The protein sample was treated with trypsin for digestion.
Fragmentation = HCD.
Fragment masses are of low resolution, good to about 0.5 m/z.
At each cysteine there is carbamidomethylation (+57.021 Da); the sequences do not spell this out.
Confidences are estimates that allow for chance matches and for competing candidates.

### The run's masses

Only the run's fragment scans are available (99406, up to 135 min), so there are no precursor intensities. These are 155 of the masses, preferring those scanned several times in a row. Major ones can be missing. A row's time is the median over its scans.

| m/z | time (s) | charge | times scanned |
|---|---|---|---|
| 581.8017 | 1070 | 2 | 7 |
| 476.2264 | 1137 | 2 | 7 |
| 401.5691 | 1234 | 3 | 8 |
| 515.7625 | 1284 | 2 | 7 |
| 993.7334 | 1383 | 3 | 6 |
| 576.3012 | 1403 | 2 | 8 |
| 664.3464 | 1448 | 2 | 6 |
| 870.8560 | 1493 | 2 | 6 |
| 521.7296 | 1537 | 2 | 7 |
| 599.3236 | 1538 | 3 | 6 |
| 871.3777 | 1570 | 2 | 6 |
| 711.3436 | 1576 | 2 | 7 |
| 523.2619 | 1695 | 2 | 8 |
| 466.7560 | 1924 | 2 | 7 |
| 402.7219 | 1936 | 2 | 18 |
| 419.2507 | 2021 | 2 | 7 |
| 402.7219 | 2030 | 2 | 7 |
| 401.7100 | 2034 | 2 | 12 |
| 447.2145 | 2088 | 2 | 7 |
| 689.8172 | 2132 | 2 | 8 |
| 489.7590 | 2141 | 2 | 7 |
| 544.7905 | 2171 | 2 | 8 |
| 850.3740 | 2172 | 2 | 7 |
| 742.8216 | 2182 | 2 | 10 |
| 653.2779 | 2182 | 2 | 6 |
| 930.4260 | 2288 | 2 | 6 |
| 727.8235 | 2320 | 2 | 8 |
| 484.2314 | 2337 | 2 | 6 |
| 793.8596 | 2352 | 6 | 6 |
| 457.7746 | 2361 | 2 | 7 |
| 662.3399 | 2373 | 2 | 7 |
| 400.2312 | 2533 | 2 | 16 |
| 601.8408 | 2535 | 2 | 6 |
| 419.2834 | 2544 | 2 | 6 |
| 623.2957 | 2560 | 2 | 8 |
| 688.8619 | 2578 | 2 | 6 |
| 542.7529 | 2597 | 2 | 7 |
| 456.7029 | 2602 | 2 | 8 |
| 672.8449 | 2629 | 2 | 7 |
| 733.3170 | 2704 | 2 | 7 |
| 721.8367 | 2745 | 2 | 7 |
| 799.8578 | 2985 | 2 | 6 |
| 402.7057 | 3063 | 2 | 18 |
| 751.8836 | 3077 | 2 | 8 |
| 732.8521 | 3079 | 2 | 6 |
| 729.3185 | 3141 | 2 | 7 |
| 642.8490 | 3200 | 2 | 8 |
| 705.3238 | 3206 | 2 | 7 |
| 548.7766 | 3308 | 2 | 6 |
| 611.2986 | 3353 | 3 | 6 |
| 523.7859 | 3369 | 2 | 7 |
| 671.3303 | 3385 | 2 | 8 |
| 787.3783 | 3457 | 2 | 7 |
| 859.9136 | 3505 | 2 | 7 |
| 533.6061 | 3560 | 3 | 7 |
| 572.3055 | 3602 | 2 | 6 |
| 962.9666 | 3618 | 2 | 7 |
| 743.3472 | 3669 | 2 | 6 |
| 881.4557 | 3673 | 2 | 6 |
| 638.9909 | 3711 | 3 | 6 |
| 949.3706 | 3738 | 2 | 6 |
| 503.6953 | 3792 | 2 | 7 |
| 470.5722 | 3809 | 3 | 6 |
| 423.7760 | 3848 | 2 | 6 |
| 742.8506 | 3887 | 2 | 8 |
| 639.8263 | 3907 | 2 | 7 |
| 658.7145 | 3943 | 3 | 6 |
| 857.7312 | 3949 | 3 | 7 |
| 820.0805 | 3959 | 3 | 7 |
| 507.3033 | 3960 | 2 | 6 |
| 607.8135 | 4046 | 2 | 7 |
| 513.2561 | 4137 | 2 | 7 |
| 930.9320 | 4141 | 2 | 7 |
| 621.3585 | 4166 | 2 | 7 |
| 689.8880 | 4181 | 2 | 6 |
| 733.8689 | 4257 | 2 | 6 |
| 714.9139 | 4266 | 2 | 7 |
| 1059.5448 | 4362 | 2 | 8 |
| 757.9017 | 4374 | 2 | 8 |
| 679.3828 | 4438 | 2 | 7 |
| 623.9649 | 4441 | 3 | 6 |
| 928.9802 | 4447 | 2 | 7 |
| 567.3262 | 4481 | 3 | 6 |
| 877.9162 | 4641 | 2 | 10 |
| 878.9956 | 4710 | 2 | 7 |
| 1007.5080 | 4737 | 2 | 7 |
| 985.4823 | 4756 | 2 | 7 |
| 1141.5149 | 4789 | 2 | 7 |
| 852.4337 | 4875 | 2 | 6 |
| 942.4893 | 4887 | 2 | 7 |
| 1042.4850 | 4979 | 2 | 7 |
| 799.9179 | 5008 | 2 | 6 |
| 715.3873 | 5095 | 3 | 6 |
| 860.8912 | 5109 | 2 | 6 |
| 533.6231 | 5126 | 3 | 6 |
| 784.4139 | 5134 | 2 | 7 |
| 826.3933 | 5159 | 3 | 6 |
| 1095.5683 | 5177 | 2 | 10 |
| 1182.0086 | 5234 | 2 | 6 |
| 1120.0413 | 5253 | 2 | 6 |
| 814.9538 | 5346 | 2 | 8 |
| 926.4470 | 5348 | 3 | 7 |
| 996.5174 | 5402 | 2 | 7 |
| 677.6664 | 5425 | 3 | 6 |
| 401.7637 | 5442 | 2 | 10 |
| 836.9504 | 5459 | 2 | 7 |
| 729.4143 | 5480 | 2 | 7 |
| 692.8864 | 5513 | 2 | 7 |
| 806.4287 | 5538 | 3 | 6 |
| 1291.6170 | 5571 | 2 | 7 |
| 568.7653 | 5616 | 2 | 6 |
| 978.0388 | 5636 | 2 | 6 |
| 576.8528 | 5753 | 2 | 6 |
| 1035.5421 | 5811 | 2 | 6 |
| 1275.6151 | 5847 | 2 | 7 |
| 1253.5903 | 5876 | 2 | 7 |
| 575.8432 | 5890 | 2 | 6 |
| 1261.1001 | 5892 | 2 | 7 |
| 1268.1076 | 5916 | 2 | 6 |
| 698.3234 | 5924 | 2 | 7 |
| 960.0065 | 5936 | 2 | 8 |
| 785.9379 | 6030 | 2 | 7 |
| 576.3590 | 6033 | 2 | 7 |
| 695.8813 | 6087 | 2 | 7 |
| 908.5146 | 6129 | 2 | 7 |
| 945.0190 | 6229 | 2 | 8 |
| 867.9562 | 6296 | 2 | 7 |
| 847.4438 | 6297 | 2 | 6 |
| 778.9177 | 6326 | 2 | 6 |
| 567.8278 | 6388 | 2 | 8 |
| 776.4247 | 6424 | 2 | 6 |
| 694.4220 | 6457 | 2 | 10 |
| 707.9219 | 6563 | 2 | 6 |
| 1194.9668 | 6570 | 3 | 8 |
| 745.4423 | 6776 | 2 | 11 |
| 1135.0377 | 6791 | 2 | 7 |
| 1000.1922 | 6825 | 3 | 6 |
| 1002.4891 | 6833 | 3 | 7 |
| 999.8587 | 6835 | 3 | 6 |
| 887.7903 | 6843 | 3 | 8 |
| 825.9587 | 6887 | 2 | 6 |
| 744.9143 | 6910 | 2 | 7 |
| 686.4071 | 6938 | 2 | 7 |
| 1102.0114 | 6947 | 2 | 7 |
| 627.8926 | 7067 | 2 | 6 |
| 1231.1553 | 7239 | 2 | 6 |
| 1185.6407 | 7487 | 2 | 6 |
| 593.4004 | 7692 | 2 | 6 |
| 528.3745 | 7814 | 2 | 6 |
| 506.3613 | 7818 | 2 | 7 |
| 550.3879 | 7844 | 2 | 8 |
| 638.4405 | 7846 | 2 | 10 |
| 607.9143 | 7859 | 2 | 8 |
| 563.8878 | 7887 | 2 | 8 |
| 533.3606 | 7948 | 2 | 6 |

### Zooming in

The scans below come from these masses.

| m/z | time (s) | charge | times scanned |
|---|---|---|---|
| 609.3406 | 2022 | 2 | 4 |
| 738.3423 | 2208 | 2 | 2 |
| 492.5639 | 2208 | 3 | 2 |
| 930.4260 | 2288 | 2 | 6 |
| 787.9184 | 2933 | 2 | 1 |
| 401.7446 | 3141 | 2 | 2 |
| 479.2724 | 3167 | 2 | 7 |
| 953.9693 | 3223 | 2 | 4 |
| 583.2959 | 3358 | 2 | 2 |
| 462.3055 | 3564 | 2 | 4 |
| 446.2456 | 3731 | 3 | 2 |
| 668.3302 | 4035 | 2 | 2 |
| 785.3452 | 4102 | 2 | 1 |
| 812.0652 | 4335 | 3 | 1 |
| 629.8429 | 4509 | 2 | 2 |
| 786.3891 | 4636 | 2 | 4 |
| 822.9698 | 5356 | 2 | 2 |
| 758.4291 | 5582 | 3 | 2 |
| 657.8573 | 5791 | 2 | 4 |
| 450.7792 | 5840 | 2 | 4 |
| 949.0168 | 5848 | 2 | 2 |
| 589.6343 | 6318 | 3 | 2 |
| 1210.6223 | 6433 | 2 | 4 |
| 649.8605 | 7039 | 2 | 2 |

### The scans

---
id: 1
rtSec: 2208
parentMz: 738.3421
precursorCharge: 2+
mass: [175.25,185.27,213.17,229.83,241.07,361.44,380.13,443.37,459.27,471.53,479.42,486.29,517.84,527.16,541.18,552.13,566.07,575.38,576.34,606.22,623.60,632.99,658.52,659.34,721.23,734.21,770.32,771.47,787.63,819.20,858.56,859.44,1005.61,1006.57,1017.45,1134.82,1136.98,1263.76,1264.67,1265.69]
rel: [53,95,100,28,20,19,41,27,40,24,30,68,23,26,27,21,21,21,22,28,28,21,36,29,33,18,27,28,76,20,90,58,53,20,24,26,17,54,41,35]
Annotation: 175.25 (y1); 486.29 (y4); 658.52 (y6); 787.63 (y7); 858.56 (y8); 1005.61 (y9); 1134.82 (y10); 1263.76 (y11); 213.17 (b2); 471.53 (b4); 770.32 (y7-NH3); 623.60 (y11-H2O(2+)); 185.27 (a2); 443.37 (a4); 859.44 (y8 iso1); 1006.57 (y9 iso1); 1264.67 (y11 iso1)
Peptide call: IVEEFAEGDHSSR
Estimated confidence: 99%
Other possibilities: none found

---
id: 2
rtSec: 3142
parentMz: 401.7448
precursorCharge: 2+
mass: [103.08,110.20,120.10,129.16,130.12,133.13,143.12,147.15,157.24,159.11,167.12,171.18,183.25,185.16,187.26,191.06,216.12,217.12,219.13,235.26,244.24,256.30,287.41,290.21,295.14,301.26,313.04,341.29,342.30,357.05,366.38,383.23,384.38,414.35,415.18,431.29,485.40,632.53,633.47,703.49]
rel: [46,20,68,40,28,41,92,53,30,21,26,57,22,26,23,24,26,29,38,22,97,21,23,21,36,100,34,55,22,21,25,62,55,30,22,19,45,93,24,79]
Annotation: 147.15 (y1); 244.24 (y2); 301.26 (y3); 414.35 (y4); 485.40 (y5); 632.53 (y6); 703.49 (y7); 171.18 (b2); 129.16 (y1-H2O); 143.12 (a2); 290.21 (a3); 120.10 (imm F); 633.47 (y6 iso1)
Peptide call: VAFALGPK
Estimated confidence: 99%
Other possibilities: none found

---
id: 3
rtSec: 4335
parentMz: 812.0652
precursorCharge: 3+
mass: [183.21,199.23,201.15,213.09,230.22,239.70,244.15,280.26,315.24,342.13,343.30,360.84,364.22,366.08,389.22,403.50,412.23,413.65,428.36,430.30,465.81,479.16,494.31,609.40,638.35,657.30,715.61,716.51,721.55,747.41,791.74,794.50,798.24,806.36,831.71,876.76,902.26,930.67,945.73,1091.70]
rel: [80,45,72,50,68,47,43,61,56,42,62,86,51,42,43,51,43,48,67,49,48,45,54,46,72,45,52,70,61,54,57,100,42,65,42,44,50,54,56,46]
Annotation: nothing assigned
Peptide call: no confident match

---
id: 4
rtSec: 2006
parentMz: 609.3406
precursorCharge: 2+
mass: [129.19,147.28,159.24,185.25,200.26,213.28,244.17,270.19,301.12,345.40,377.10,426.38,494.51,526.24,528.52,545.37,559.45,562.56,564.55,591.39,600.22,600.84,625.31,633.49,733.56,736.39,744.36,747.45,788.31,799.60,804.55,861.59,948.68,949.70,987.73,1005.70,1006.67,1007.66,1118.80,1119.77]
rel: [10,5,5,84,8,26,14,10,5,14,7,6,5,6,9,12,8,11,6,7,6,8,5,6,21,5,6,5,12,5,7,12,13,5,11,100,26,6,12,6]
Annotation: 147.28 (y1); 244.17 (y2); 345.40 (y3); 545.37 (y5); 733.56 (y7); 804.55 (y8); 861.59 (y9); 948.68 (y10); 1005.70 (y11); 1118.80 (y12); 213.28 (b2); 270.19 (b3); 129.19 (y1-H2O); 426.38 (y4-H2O); 528.52 (y5-NH3); 987.73 (y11-H2O); 494.51 (y11-H2O(2+)); 185.25 (a2); 949.70 (y10 iso1); 1006.67 (y11 iso1); 1119.77 (y12 iso1)
Peptide call: VIGSGATSTVTPK
Estimated confidence: 99%
Other possibilities: none found

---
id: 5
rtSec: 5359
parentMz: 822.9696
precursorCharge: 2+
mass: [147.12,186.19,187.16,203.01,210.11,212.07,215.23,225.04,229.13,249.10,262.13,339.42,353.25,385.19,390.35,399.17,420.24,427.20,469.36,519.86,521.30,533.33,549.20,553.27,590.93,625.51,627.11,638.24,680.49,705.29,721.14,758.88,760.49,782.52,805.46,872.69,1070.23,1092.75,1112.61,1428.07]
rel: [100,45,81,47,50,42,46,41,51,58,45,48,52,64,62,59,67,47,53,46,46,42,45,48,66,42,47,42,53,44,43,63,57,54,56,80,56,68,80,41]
Annotation: 147.12 (y1); 420.24 (y4); 533.33 (y5); 399.17 (b3); 1112.61 (b9); 225.04 (b2-H2O); 215.23 (a2)
Peptide call: ELRPFVEQLITTAK
Estimated confidence: 90%
Other possibilities: none found

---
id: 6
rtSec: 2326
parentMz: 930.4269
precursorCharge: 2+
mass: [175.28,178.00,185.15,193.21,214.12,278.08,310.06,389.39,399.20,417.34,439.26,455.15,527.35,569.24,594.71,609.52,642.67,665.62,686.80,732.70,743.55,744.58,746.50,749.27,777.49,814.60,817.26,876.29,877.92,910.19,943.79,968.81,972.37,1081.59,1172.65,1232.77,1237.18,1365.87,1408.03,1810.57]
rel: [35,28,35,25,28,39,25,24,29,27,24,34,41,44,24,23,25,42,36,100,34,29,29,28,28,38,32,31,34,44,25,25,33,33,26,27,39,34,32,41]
Annotation: nothing assigned
Peptide call: no confident match

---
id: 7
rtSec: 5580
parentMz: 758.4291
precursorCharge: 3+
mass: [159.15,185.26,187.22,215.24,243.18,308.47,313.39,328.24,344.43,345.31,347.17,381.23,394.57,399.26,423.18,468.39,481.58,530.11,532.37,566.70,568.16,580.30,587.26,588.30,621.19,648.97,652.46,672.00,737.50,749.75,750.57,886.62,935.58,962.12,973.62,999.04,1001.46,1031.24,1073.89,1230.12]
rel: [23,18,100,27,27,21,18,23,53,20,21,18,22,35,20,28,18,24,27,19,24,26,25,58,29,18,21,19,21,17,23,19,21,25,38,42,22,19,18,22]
Annotation: 394.57 (y7(2+)); 185.26 (b3(2+)); 468.39 (b4); 886.62 (b8); 973.62 (b9); 328.24 (y3-NH3)
Peptide call: RLVVTGFISRN(deam)NAGETVLLGR
Estimated confidence: 35%
Other possibilities: RLVVTGFISRNN(deam)AGETVLLGR, 25%
Positional isomers that this scan does not fully resolve.

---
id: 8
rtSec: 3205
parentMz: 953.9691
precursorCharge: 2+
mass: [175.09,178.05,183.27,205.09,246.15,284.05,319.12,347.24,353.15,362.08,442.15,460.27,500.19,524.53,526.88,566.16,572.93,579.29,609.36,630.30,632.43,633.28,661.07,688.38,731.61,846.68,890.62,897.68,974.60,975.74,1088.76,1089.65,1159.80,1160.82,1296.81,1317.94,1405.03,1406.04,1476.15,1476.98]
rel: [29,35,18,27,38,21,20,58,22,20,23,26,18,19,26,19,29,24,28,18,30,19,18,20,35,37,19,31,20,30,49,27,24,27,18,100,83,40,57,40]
Annotation: 175.09 (y1); 246.15 (y2); 347.24 (y3); 460.27 (y4); 632.43 (y6); 731.61 (y7); 846.68 (y8); 974.60 (y9); 1088.76 (y10); 1159.80 (y11); 1317.94 (y13); 1405.03 (y14); 1476.15 (y15); 897.68 (y18(2+)); 630.30 (b7-NH3); 1089.65 (y10 iso1); 1406.04 (y14 iso1); 1476.98 (y15 iso1)
Peptide call: INGM(ox)ASGTANQDVTALTAR
Estimated confidence: 99%
Other possibilities: none found

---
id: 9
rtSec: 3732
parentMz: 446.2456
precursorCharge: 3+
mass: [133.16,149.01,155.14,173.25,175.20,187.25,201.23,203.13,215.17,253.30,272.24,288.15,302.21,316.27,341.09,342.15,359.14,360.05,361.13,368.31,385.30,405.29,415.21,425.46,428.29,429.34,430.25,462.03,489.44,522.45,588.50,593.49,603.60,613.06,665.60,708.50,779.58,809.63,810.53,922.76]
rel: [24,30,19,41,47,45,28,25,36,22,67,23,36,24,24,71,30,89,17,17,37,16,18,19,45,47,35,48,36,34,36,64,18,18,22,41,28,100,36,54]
Annotation: 175.20 (y1); 272.24 (y2); 385.30 (y3); 522.45 (y4); 593.49 (y5); 708.50 (y6); 809.63 (y7); 405.29 (y7(2+)); 922.76 (y8); 462.03 (y8(2+)); 201.23 (b2); 316.27 (b3); 415.21 (b4); 368.31 (y3-NH3); 603.60 (y11-H2O(2+)); 173.25 (a2); 810.53 (y7 iso1)
Peptide call: LSDVLTDAHLPR
Estimated confidence: 99%
Other possibilities: none found

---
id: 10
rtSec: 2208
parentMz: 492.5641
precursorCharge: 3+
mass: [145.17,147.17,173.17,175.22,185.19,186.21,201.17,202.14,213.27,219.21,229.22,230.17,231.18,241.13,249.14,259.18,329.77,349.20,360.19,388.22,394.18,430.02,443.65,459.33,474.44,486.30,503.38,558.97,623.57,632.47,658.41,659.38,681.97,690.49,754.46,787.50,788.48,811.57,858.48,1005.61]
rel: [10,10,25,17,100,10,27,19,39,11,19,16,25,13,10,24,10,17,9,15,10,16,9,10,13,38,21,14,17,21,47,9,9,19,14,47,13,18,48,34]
Same neutral mass as scan 1, in a different charge state and at about the same time. Shared peaks include that scan's b2, y1, y4, y6, y7, y8 and y9.
Annotation: 175.22 (y1); 349.20 (y3); 486.30 (y4); 658.41 (y6); 329.77 (y6(2+)); 787.50 (y7); 394.18 (y7(2+)); 858.48 (y8); 430.02 (y8(2+)); 1005.61 (y9); 503.38 (y9(2+)); 632.47 (y11(2+)); 681.97 (y12(2+)); 213.27 (b2); 558.97 (y10-H2O(2+)); 185.19 (a2); 659.38 (y6 iso1); 788.48 (y7 iso1)
Peptide call: IVEEFAEGDHSSR
Estimated confidence: 99%
Other possibilities: none found

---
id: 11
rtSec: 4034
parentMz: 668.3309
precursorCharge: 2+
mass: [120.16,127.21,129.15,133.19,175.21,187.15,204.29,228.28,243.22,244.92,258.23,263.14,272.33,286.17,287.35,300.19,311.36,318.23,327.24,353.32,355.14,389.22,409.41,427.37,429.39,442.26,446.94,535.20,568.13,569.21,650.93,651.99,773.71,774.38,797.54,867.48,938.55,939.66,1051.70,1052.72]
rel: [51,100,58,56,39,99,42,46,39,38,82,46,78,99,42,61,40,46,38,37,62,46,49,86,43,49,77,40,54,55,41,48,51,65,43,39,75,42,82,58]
Annotation: nothing assigned
Peptide call: no peptide assigned

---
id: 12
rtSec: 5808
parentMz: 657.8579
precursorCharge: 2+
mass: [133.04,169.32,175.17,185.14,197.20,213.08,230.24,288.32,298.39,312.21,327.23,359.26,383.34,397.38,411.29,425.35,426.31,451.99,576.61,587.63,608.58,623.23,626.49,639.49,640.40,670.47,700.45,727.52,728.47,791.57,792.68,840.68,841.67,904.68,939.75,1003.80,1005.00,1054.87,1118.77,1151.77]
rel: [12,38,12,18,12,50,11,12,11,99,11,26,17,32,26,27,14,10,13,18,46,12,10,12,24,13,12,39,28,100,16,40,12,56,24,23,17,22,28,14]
Annotation: 175.17 (y1); 288.32 (y2); 359.26 (y3); 587.63 (y5); 791.57 (y7); 904.68 (y8); 1003.80 (y9); 1118.77 (y10); 608.58 (y11(2+)); 197.20 (b2); 312.21 (b3); 411.29 (b4); 169.32 (a2); 383.34 (a4); 792.68 (y7 iso1)
Peptide call: VPDVLGM(ox)LDALR
Estimated confidence: 99%
Other possibilities: none found

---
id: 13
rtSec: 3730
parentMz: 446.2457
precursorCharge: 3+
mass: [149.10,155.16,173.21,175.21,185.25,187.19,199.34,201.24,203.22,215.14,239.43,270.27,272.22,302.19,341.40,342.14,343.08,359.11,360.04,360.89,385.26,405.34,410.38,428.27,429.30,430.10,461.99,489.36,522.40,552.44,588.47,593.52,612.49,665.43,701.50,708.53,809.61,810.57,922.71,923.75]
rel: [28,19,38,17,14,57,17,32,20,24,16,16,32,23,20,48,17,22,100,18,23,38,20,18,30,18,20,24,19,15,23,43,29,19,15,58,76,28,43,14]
The same precursor as scan 9 and at about the same time. The peaks in common include scan 9's y3, y4, y5, y6, y7, y7(2+), y8 and y8(2+).
Annotation: 175.21 (y1); 272.22 (y2); 385.26 (y3); 522.40 (y4); 593.52 (y5); 708.53 (y6); 809.61 (y7); 405.34 (y7(2+)); 922.71 (y8); 461.99 (y8(2+)); 341.40 (y9(3+)); 612.49 (y11(2+)); 201.24 (b2); 173.21 (a2); 810.57 (y7 iso1); 923.75 (y8 iso1)
Peptide call: LSDVLTDAHLPR
Estimated confidence: 99%
Other possibilities: none found

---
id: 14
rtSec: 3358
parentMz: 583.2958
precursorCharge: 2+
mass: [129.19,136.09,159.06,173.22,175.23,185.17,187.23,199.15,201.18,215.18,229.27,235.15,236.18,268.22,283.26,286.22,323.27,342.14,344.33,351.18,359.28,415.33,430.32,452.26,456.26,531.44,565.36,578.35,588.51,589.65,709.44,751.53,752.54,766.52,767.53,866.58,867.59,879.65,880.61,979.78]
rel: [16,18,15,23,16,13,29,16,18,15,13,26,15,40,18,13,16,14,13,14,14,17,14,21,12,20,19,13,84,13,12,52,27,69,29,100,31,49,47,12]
Annotation: 175.23 (y1); 359.28 (y3); 430.32 (y4); 531.44 (y5); 588.51 (y6); 751.53 (y7); 866.58 (y8); 979.78 (y9); 187.23 (b2); 415.33 (b4); 578.35 (b5); 229.27 (y2-NH3); 283.26 (b3-NH3); 159.06 (a2); 136.09 (imm Y); 589.65 (y6 iso1); 752.54 (y7 iso1); 867.59 (y8 iso1)
Peptide call: ADIDYGTALAR
Estimated confidence: 99%
Other possibilities: none found

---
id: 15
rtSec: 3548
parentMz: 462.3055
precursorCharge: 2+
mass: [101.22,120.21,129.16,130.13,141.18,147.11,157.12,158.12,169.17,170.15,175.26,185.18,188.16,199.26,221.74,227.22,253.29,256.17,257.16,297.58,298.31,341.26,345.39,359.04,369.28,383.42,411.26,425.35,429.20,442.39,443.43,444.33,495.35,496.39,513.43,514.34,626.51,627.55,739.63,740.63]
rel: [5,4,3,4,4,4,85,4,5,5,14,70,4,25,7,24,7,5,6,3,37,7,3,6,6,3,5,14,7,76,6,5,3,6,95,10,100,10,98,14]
Annotation: 175.26 (y1); 345.39 (y3); 442.39 (y4); 221.74 (y4(2+)); 513.43 (y5); 626.51 (y6); 739.63 (y7); 185.18 (b2); 298.31 (b3); 411.26 (b4); 425.35 (y4-NH3); 496.39 (y5-NH3); 383.42 (a4); 157.12 (a2 or y1-H2O); 443.43 (y4 iso1); 514.34 (y5 iso1); 627.55 (y6 iso1); 740.63 (y7 iso1)
Peptide call: AILLAPAVR
Estimated confidence: 99%
Other possibilities: none found

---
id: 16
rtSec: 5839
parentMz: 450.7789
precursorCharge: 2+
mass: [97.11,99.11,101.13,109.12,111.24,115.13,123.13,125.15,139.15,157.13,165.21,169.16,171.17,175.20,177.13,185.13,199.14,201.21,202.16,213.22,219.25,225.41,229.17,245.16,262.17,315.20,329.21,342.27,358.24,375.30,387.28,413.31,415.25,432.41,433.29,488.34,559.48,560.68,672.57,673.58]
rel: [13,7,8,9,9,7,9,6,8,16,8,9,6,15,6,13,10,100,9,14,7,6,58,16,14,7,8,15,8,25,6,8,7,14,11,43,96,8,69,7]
Annotation: 175.20 (y1); 262.17 (y2); 375.30 (y3); 488.34 (y4); 559.48 (y5); 672.57 (y6); 229.17 (b2); 342.27 (b3); 413.31 (b4); 157.13 (y1-H2O); 245.16 (y2-NH3); 358.24 (y3-NH3); 201.21 (a2); 560.68 (y5 iso1); 673.58 (y6 iso1)
Peptide call: DLLALISR
Estimated confidence: 99%
Other possibilities: none found

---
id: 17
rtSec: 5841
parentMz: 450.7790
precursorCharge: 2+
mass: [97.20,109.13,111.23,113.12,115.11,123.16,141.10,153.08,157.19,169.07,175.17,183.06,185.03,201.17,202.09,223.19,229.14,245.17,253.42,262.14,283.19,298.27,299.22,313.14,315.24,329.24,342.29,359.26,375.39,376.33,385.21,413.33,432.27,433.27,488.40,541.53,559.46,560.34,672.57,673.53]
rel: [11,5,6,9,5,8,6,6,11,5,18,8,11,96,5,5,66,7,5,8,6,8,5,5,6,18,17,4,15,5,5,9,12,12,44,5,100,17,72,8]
The same precursor as scan 16 and at about the same time. Recurring here: that scan's b3, b4, y1, y2, y3, y4, y5 and y6.
Annotation: 175.17 (y1); 262.14 (y2); 375.39 (y3); 488.40 (y4); 559.46 (y5); 672.57 (y6); 229.14 (b2); 342.29 (b3); 413.33 (b4); 157.19 (y1-H2O); 245.17 (y2-NH3); 541.53 (y5-H2O); 201.17 (a2); 376.33 (y3 iso1); 560.34 (y5 iso1); 673.53 (y6 iso1)
Peptide call: DLLALISR
Estimated confidence: 99%
Other possibilities: none found

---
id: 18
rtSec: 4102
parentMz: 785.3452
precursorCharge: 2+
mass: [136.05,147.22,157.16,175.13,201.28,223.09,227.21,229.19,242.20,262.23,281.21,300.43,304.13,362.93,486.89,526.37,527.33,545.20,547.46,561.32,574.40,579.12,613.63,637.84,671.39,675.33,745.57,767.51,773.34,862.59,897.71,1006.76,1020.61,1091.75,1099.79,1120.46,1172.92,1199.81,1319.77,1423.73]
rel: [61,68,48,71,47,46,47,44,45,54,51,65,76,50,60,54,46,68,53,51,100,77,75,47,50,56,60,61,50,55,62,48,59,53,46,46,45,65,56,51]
Annotation: 175.13 (y1); 304.13 (y2); 547.46 (y5); 675.33 (y7); 157.16 (y1-H2O)
Peptide call: T(ph)QVGRLCGAGDAER
Estimated confidence: 70%
Other possibilities: none found

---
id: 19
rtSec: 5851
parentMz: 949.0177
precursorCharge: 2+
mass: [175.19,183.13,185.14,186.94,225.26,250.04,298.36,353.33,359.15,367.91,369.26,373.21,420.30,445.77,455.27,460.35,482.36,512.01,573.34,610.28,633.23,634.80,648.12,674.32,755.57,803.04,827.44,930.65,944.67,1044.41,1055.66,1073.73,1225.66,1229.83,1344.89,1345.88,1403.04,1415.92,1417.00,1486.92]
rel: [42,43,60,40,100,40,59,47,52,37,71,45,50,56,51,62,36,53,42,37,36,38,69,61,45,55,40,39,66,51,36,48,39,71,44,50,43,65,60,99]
Annotation: 175.19 (y1); 460.35 (y4); 944.67 (y8); 1073.73 (y9); 1229.83 (y11); 1344.89 (y12); 1415.92 (y13); 1486.92 (y14); 185.14 (b2); 298.36 (b3); 482.36 (b5); 1417.00 (y13 iso1)
Peptide call: IAILAADGVEEIELTSPR
Estimated confidence: 99%
Other possibilities: none found

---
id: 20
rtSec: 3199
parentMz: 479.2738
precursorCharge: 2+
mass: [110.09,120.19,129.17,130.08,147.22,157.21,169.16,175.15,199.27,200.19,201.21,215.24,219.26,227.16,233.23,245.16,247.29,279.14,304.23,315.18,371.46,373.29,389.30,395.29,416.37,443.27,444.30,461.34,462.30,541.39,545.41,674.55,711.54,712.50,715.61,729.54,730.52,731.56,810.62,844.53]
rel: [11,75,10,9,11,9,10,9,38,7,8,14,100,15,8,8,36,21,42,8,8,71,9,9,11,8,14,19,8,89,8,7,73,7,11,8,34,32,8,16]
Annotation: 147.22 (y1); 373.29 (y3); 444.30 (y4); 541.39 (y5); 711.54 (y7); 810.62 (y8); 247.29 (b2); 304.23 (b3); 129.17 (y1-H2O); 219.26 (a2); 389.30 (a4); 712.50 (y7 iso1)
Peptide call: FVGIPAPEK
Estimated confidence: 99%
Other possibilities: none found

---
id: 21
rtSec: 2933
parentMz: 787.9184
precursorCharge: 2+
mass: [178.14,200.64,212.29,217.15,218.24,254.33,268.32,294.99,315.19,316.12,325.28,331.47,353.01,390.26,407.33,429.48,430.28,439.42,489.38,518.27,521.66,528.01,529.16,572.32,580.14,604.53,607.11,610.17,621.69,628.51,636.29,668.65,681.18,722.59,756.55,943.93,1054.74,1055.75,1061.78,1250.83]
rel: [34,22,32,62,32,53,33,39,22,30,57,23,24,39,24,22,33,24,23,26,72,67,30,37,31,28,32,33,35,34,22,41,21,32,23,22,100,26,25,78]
Annotation: 430.28 (y4); 1054.74 (y11); 528.01 (y11(2+)); 1250.83 (y13); 254.33 (b3); 325.28 (b4); 521.66 (b6); 315.19 (y3-H2O); 1055.75 (y11 iso1)
Peptide call: GPVAPVPGQGEGVPSAR
Estimated confidence: 90%
Other possibilities: none found

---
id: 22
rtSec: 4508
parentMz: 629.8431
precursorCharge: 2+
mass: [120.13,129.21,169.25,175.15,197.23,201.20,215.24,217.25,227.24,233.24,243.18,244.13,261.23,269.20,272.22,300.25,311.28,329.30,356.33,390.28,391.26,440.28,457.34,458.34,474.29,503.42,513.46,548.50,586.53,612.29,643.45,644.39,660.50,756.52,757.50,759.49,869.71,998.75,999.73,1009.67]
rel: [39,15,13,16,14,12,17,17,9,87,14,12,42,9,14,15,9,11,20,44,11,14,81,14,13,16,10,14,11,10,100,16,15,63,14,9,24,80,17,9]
Annotation: 175.15 (y1); 457.34 (y4); 586.53 (y5); 643.45 (y6); 756.52 (y7); 869.71 (y8); 998.75 (y9); 261.23 (b2); 390.28 (b3); 503.42 (b4); 440.28 (y4-NH3); 243.18 (b2-H2O); 233.24 (a2); 391.26 (b3 iso1); 458.34 (y4 iso1); 644.39 (y6 iso1); 757.50 (y7 iso1); 999.73 (y9 iso1)
Peptide call: FIELLGEPGQR
Estimated confidence: 99%
Other possibilities: none found

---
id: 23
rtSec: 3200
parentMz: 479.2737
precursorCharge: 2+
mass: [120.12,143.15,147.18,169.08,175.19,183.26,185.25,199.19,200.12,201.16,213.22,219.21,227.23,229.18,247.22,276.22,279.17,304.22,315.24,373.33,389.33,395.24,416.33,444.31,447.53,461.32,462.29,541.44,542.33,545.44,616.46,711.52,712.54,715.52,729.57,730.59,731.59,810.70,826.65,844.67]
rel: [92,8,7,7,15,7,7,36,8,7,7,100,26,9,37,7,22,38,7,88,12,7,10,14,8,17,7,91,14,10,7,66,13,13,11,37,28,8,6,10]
Same precursor as scan 20 and at about the same time. Recurring here: scan 20's b2, b3, y1, y3, y4, y5, y7 and y8.
Annotation: 147.18 (y1); 373.33 (y3); 444.31 (y4); 541.44 (y5); 711.52 (y7); 810.70 (y8); 247.22 (b2); 304.22 (b3); 229.18 (b2-H2O); 219.21 (a2); 389.33 (a4); 542.33 (y5 iso1); 712.54 (y7 iso1)
Peptide call: FVGIPAPEK
Estimated confidence: 99%
Other possibilities: none found

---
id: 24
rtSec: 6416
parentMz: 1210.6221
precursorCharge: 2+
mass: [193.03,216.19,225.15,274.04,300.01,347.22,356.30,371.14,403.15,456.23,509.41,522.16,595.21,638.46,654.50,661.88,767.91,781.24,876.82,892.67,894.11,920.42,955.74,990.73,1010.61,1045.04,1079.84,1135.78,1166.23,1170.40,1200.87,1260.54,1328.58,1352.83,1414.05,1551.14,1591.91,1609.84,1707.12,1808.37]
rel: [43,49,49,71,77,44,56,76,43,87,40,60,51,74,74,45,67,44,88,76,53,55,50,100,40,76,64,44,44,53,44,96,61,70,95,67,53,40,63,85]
Annotation: 955.74 (y9); 1352.83 (y13); 1609.84 (y16); 1707.12 (y17); 274.04 (b2); 371.14 (b3)
Peptide call: ICPIETPEGANIGLISSLSSYAK
Estimated confidence: 90%
Other possibilities: none found

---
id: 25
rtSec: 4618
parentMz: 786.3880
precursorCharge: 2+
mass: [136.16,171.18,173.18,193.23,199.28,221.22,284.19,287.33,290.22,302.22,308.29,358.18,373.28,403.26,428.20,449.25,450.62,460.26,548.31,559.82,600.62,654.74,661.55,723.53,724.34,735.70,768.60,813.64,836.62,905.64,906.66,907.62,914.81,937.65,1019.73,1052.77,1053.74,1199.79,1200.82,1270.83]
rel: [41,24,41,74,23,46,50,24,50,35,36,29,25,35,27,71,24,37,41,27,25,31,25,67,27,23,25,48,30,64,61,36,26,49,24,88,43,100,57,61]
Annotation: 723.53 (y6); 836.62 (y7); 937.65 (y8); 1052.77 (y9); 1199.79 (y10); 600.62 (y10(2+)); 1270.83 (y11); 302.22 (b3); 373.28 (b4); 171.18 (b2-H2O); 284.19 (b3-H2O); 136.16 (imm Y); 724.34 (y6 iso1); 1053.74 (y9 iso1); 1200.82 (y10 iso1)
Peptide call: STLAFDTIYAEGQR
Estimated confidence: 99%
Other possibilities: none found

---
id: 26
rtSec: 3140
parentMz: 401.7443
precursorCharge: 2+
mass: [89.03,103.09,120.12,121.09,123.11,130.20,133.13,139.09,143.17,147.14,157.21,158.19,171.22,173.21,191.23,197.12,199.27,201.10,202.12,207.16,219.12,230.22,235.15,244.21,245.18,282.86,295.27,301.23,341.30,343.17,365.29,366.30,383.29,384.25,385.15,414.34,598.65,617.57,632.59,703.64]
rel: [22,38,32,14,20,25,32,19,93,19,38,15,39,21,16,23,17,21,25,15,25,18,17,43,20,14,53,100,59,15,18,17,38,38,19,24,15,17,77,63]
Same precursor as scan 2 and at about the same time. Recurring here: scan 2's b2, y1, y2, y3, y4, y6 and y7.
Annotation: 147.14 (y1); 244.21 (y2); 301.23 (y3); 414.34 (y4); 632.59 (y6); 703.64 (y7); 171.22 (b2); 130.20 (y1-NH3); 143.17 (a2); 120.12 (imm F)
Peptide call: VAFALGPK
Estimated confidence: 99%
Other possibilities: none found

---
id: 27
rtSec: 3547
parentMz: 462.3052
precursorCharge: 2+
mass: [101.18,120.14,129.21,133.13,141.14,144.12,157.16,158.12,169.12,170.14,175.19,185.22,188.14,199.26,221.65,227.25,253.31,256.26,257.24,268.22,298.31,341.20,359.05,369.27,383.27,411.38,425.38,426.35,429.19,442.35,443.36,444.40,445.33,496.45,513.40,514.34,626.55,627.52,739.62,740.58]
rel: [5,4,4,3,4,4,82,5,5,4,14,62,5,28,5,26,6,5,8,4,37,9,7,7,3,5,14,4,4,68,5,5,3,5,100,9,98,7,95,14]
The same precursor as scan 15 and at about the same time. Recurring here: that scan's b2, b3, b4, y1, y4, y5, y6 and y7.
Annotation: 175.19 (y1); 442.35 (y4); 513.40 (y5); 626.55 (y6); 739.62 (y7); 185.22 (b2); 298.31 (b3); 411.38 (b4); 256.26 (y2-H2O); 425.38 (y4-NH3); 496.45 (y5-NH3); 157.16 (a2 or y1-H2O); 426.35 (y4-NH3 iso1); 443.36 (y4 iso1); 514.34 (y5 iso1); 627.52 (y6 iso1); 740.58 (y7 iso1)
Peptide call: AILLAPAVR
Estimated confidence: 99%
Other possibilities: none found

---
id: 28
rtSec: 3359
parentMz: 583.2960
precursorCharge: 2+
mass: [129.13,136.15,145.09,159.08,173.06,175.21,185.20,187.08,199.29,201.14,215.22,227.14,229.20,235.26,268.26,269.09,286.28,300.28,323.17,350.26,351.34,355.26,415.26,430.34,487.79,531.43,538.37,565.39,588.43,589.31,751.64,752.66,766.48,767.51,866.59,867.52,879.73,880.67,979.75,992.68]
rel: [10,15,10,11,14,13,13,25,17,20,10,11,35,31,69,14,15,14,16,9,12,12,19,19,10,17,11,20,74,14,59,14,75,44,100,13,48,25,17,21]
The same precursor as scan 14 and at about the same time. Recurring here: scan 14's b4, y1, y4, y5, y6, y7, y8 and y9.
Annotation: 175.21 (y1); 430.34 (y4); 531.43 (y5); 588.43 (y6); 751.64 (y7); 866.59 (y8); 979.75 (y9); 187.08 (b2); 300.28 (b3); 415.26 (b4); 229.20 (y2-NH3); 159.08 (a2); 136.15 (imm Y); 589.31 (y6 iso1); 752.66 (y7 iso1); 867.52 (y8 iso1)
Peptide call: ADIDYGTALAR
Estimated confidence: 99%
Other possibilities: none found

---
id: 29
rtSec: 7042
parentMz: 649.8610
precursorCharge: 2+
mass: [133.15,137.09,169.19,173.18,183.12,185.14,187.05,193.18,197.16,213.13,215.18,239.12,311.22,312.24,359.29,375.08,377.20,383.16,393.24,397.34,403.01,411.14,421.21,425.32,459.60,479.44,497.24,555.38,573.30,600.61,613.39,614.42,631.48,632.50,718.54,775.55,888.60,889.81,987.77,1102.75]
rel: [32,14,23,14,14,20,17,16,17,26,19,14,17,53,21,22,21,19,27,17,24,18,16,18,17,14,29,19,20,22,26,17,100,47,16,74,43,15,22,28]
Compared with scan 12, this peptide measures about 15.99 Da lighter. The peaks in common include that scan's b2, b3 and y3. Shifted by that mass, divided by the ion's charge: that scan's y7 to 775.55, y8 to 888.60, y9 to 987.77, y10 to 1102.75, y11(2+) to 600.61.
Annotation: 359.29 (y3); 718.54 (y6); 775.55 (y7); 888.60 (y8); 987.77 (y9); 1102.75 (y10); 600.61 (y11(2+)); 197.16 (b2); 312.24 (b3); 393.24 (b4-H2O); 169.19 (a2)
Peptide call: VPDVLGMLDALR
Estimated confidence: 99%
Other possibilities: none found

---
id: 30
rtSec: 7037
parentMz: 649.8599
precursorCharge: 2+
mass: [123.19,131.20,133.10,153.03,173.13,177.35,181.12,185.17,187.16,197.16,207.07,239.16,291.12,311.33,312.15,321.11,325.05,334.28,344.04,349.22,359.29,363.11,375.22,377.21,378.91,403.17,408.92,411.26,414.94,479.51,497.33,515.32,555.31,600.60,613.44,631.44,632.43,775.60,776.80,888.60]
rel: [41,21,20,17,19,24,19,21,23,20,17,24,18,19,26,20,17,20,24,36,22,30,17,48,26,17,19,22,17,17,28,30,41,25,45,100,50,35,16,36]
The same precursor as scan 29 and at about the same time. Recurring here: scan 29's b2, b3, y3, y7, y8 and y11(2+).
Annotation: 359.29 (y3); 775.60 (y7); 888.60 (y8); 600.60 (y11(2+)); 197.16 (b2); 312.15 (b3); 411.26 (b4)
Peptide call: VPDVLGMLDALR
Estimated confidence: 90%
Other possibilities: none found

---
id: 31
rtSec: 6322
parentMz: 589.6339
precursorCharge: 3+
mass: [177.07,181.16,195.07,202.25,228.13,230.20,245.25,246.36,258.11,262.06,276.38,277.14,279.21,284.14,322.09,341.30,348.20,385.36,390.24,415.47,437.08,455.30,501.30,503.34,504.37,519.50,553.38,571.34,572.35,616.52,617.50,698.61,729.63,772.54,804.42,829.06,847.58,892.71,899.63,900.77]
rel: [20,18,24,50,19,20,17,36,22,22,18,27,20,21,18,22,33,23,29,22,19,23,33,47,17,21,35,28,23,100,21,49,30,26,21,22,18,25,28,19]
Annotation: 390.24 (y3); 503.34 (y4); 616.52 (y5); 729.63 (y6); 892.71 (y7); 277.14 (b2); 348.20 (b3); 804.42 (b7); 504.37 (y4 iso1); 617.50 (y5 iso1)
Peptide call: M(ox)EAVLEDAYILINEK
Estimated confidence: 99%
Other possibilities: none found

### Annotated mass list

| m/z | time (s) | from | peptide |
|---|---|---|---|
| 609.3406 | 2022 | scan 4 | VIGSGATSTVTPK |
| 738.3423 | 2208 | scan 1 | IVEEFAEGDHSSR |
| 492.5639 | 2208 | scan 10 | IVEEFAEGDHSSR |
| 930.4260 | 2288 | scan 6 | no label |
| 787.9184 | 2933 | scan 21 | GPVAPVPGQGEGVPSAR |
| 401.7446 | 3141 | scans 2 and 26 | VAFALGPK |
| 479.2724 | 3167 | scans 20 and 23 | FVGIPAPEK |
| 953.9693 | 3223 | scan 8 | INGM(ox)ASGTANQDVTALTAR |
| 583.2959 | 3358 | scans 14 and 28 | ADIDYGTALAR |
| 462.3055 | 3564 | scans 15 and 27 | AILLAPAVR |
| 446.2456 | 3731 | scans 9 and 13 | LSDVLTDAHLPR |
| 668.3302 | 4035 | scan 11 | no label |
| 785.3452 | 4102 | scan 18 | T(ph)QVGRLCGAGDAER (uncertain) |
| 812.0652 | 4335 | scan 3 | no label |
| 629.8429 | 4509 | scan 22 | FIELLGEPGQR |
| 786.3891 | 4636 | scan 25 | STLAFDTIYAEGQR |
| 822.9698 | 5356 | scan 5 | ELRPFVEQLITTAK |
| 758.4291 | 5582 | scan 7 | RLVVTGFISRN(deam)NAGETVLLGR (only a guess) |
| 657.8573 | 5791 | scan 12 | VPDVLGM(ox)LDALR |
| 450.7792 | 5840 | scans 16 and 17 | DLLALISR |
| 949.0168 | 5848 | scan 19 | IAILAADGVEEIELTSPR |
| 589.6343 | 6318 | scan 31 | M(ox)EAVLEDAYILINEK |
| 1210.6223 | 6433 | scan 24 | ICPIETPEGANIGLISSLSSYAK |
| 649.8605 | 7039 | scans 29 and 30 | VPDVLGMLDALR |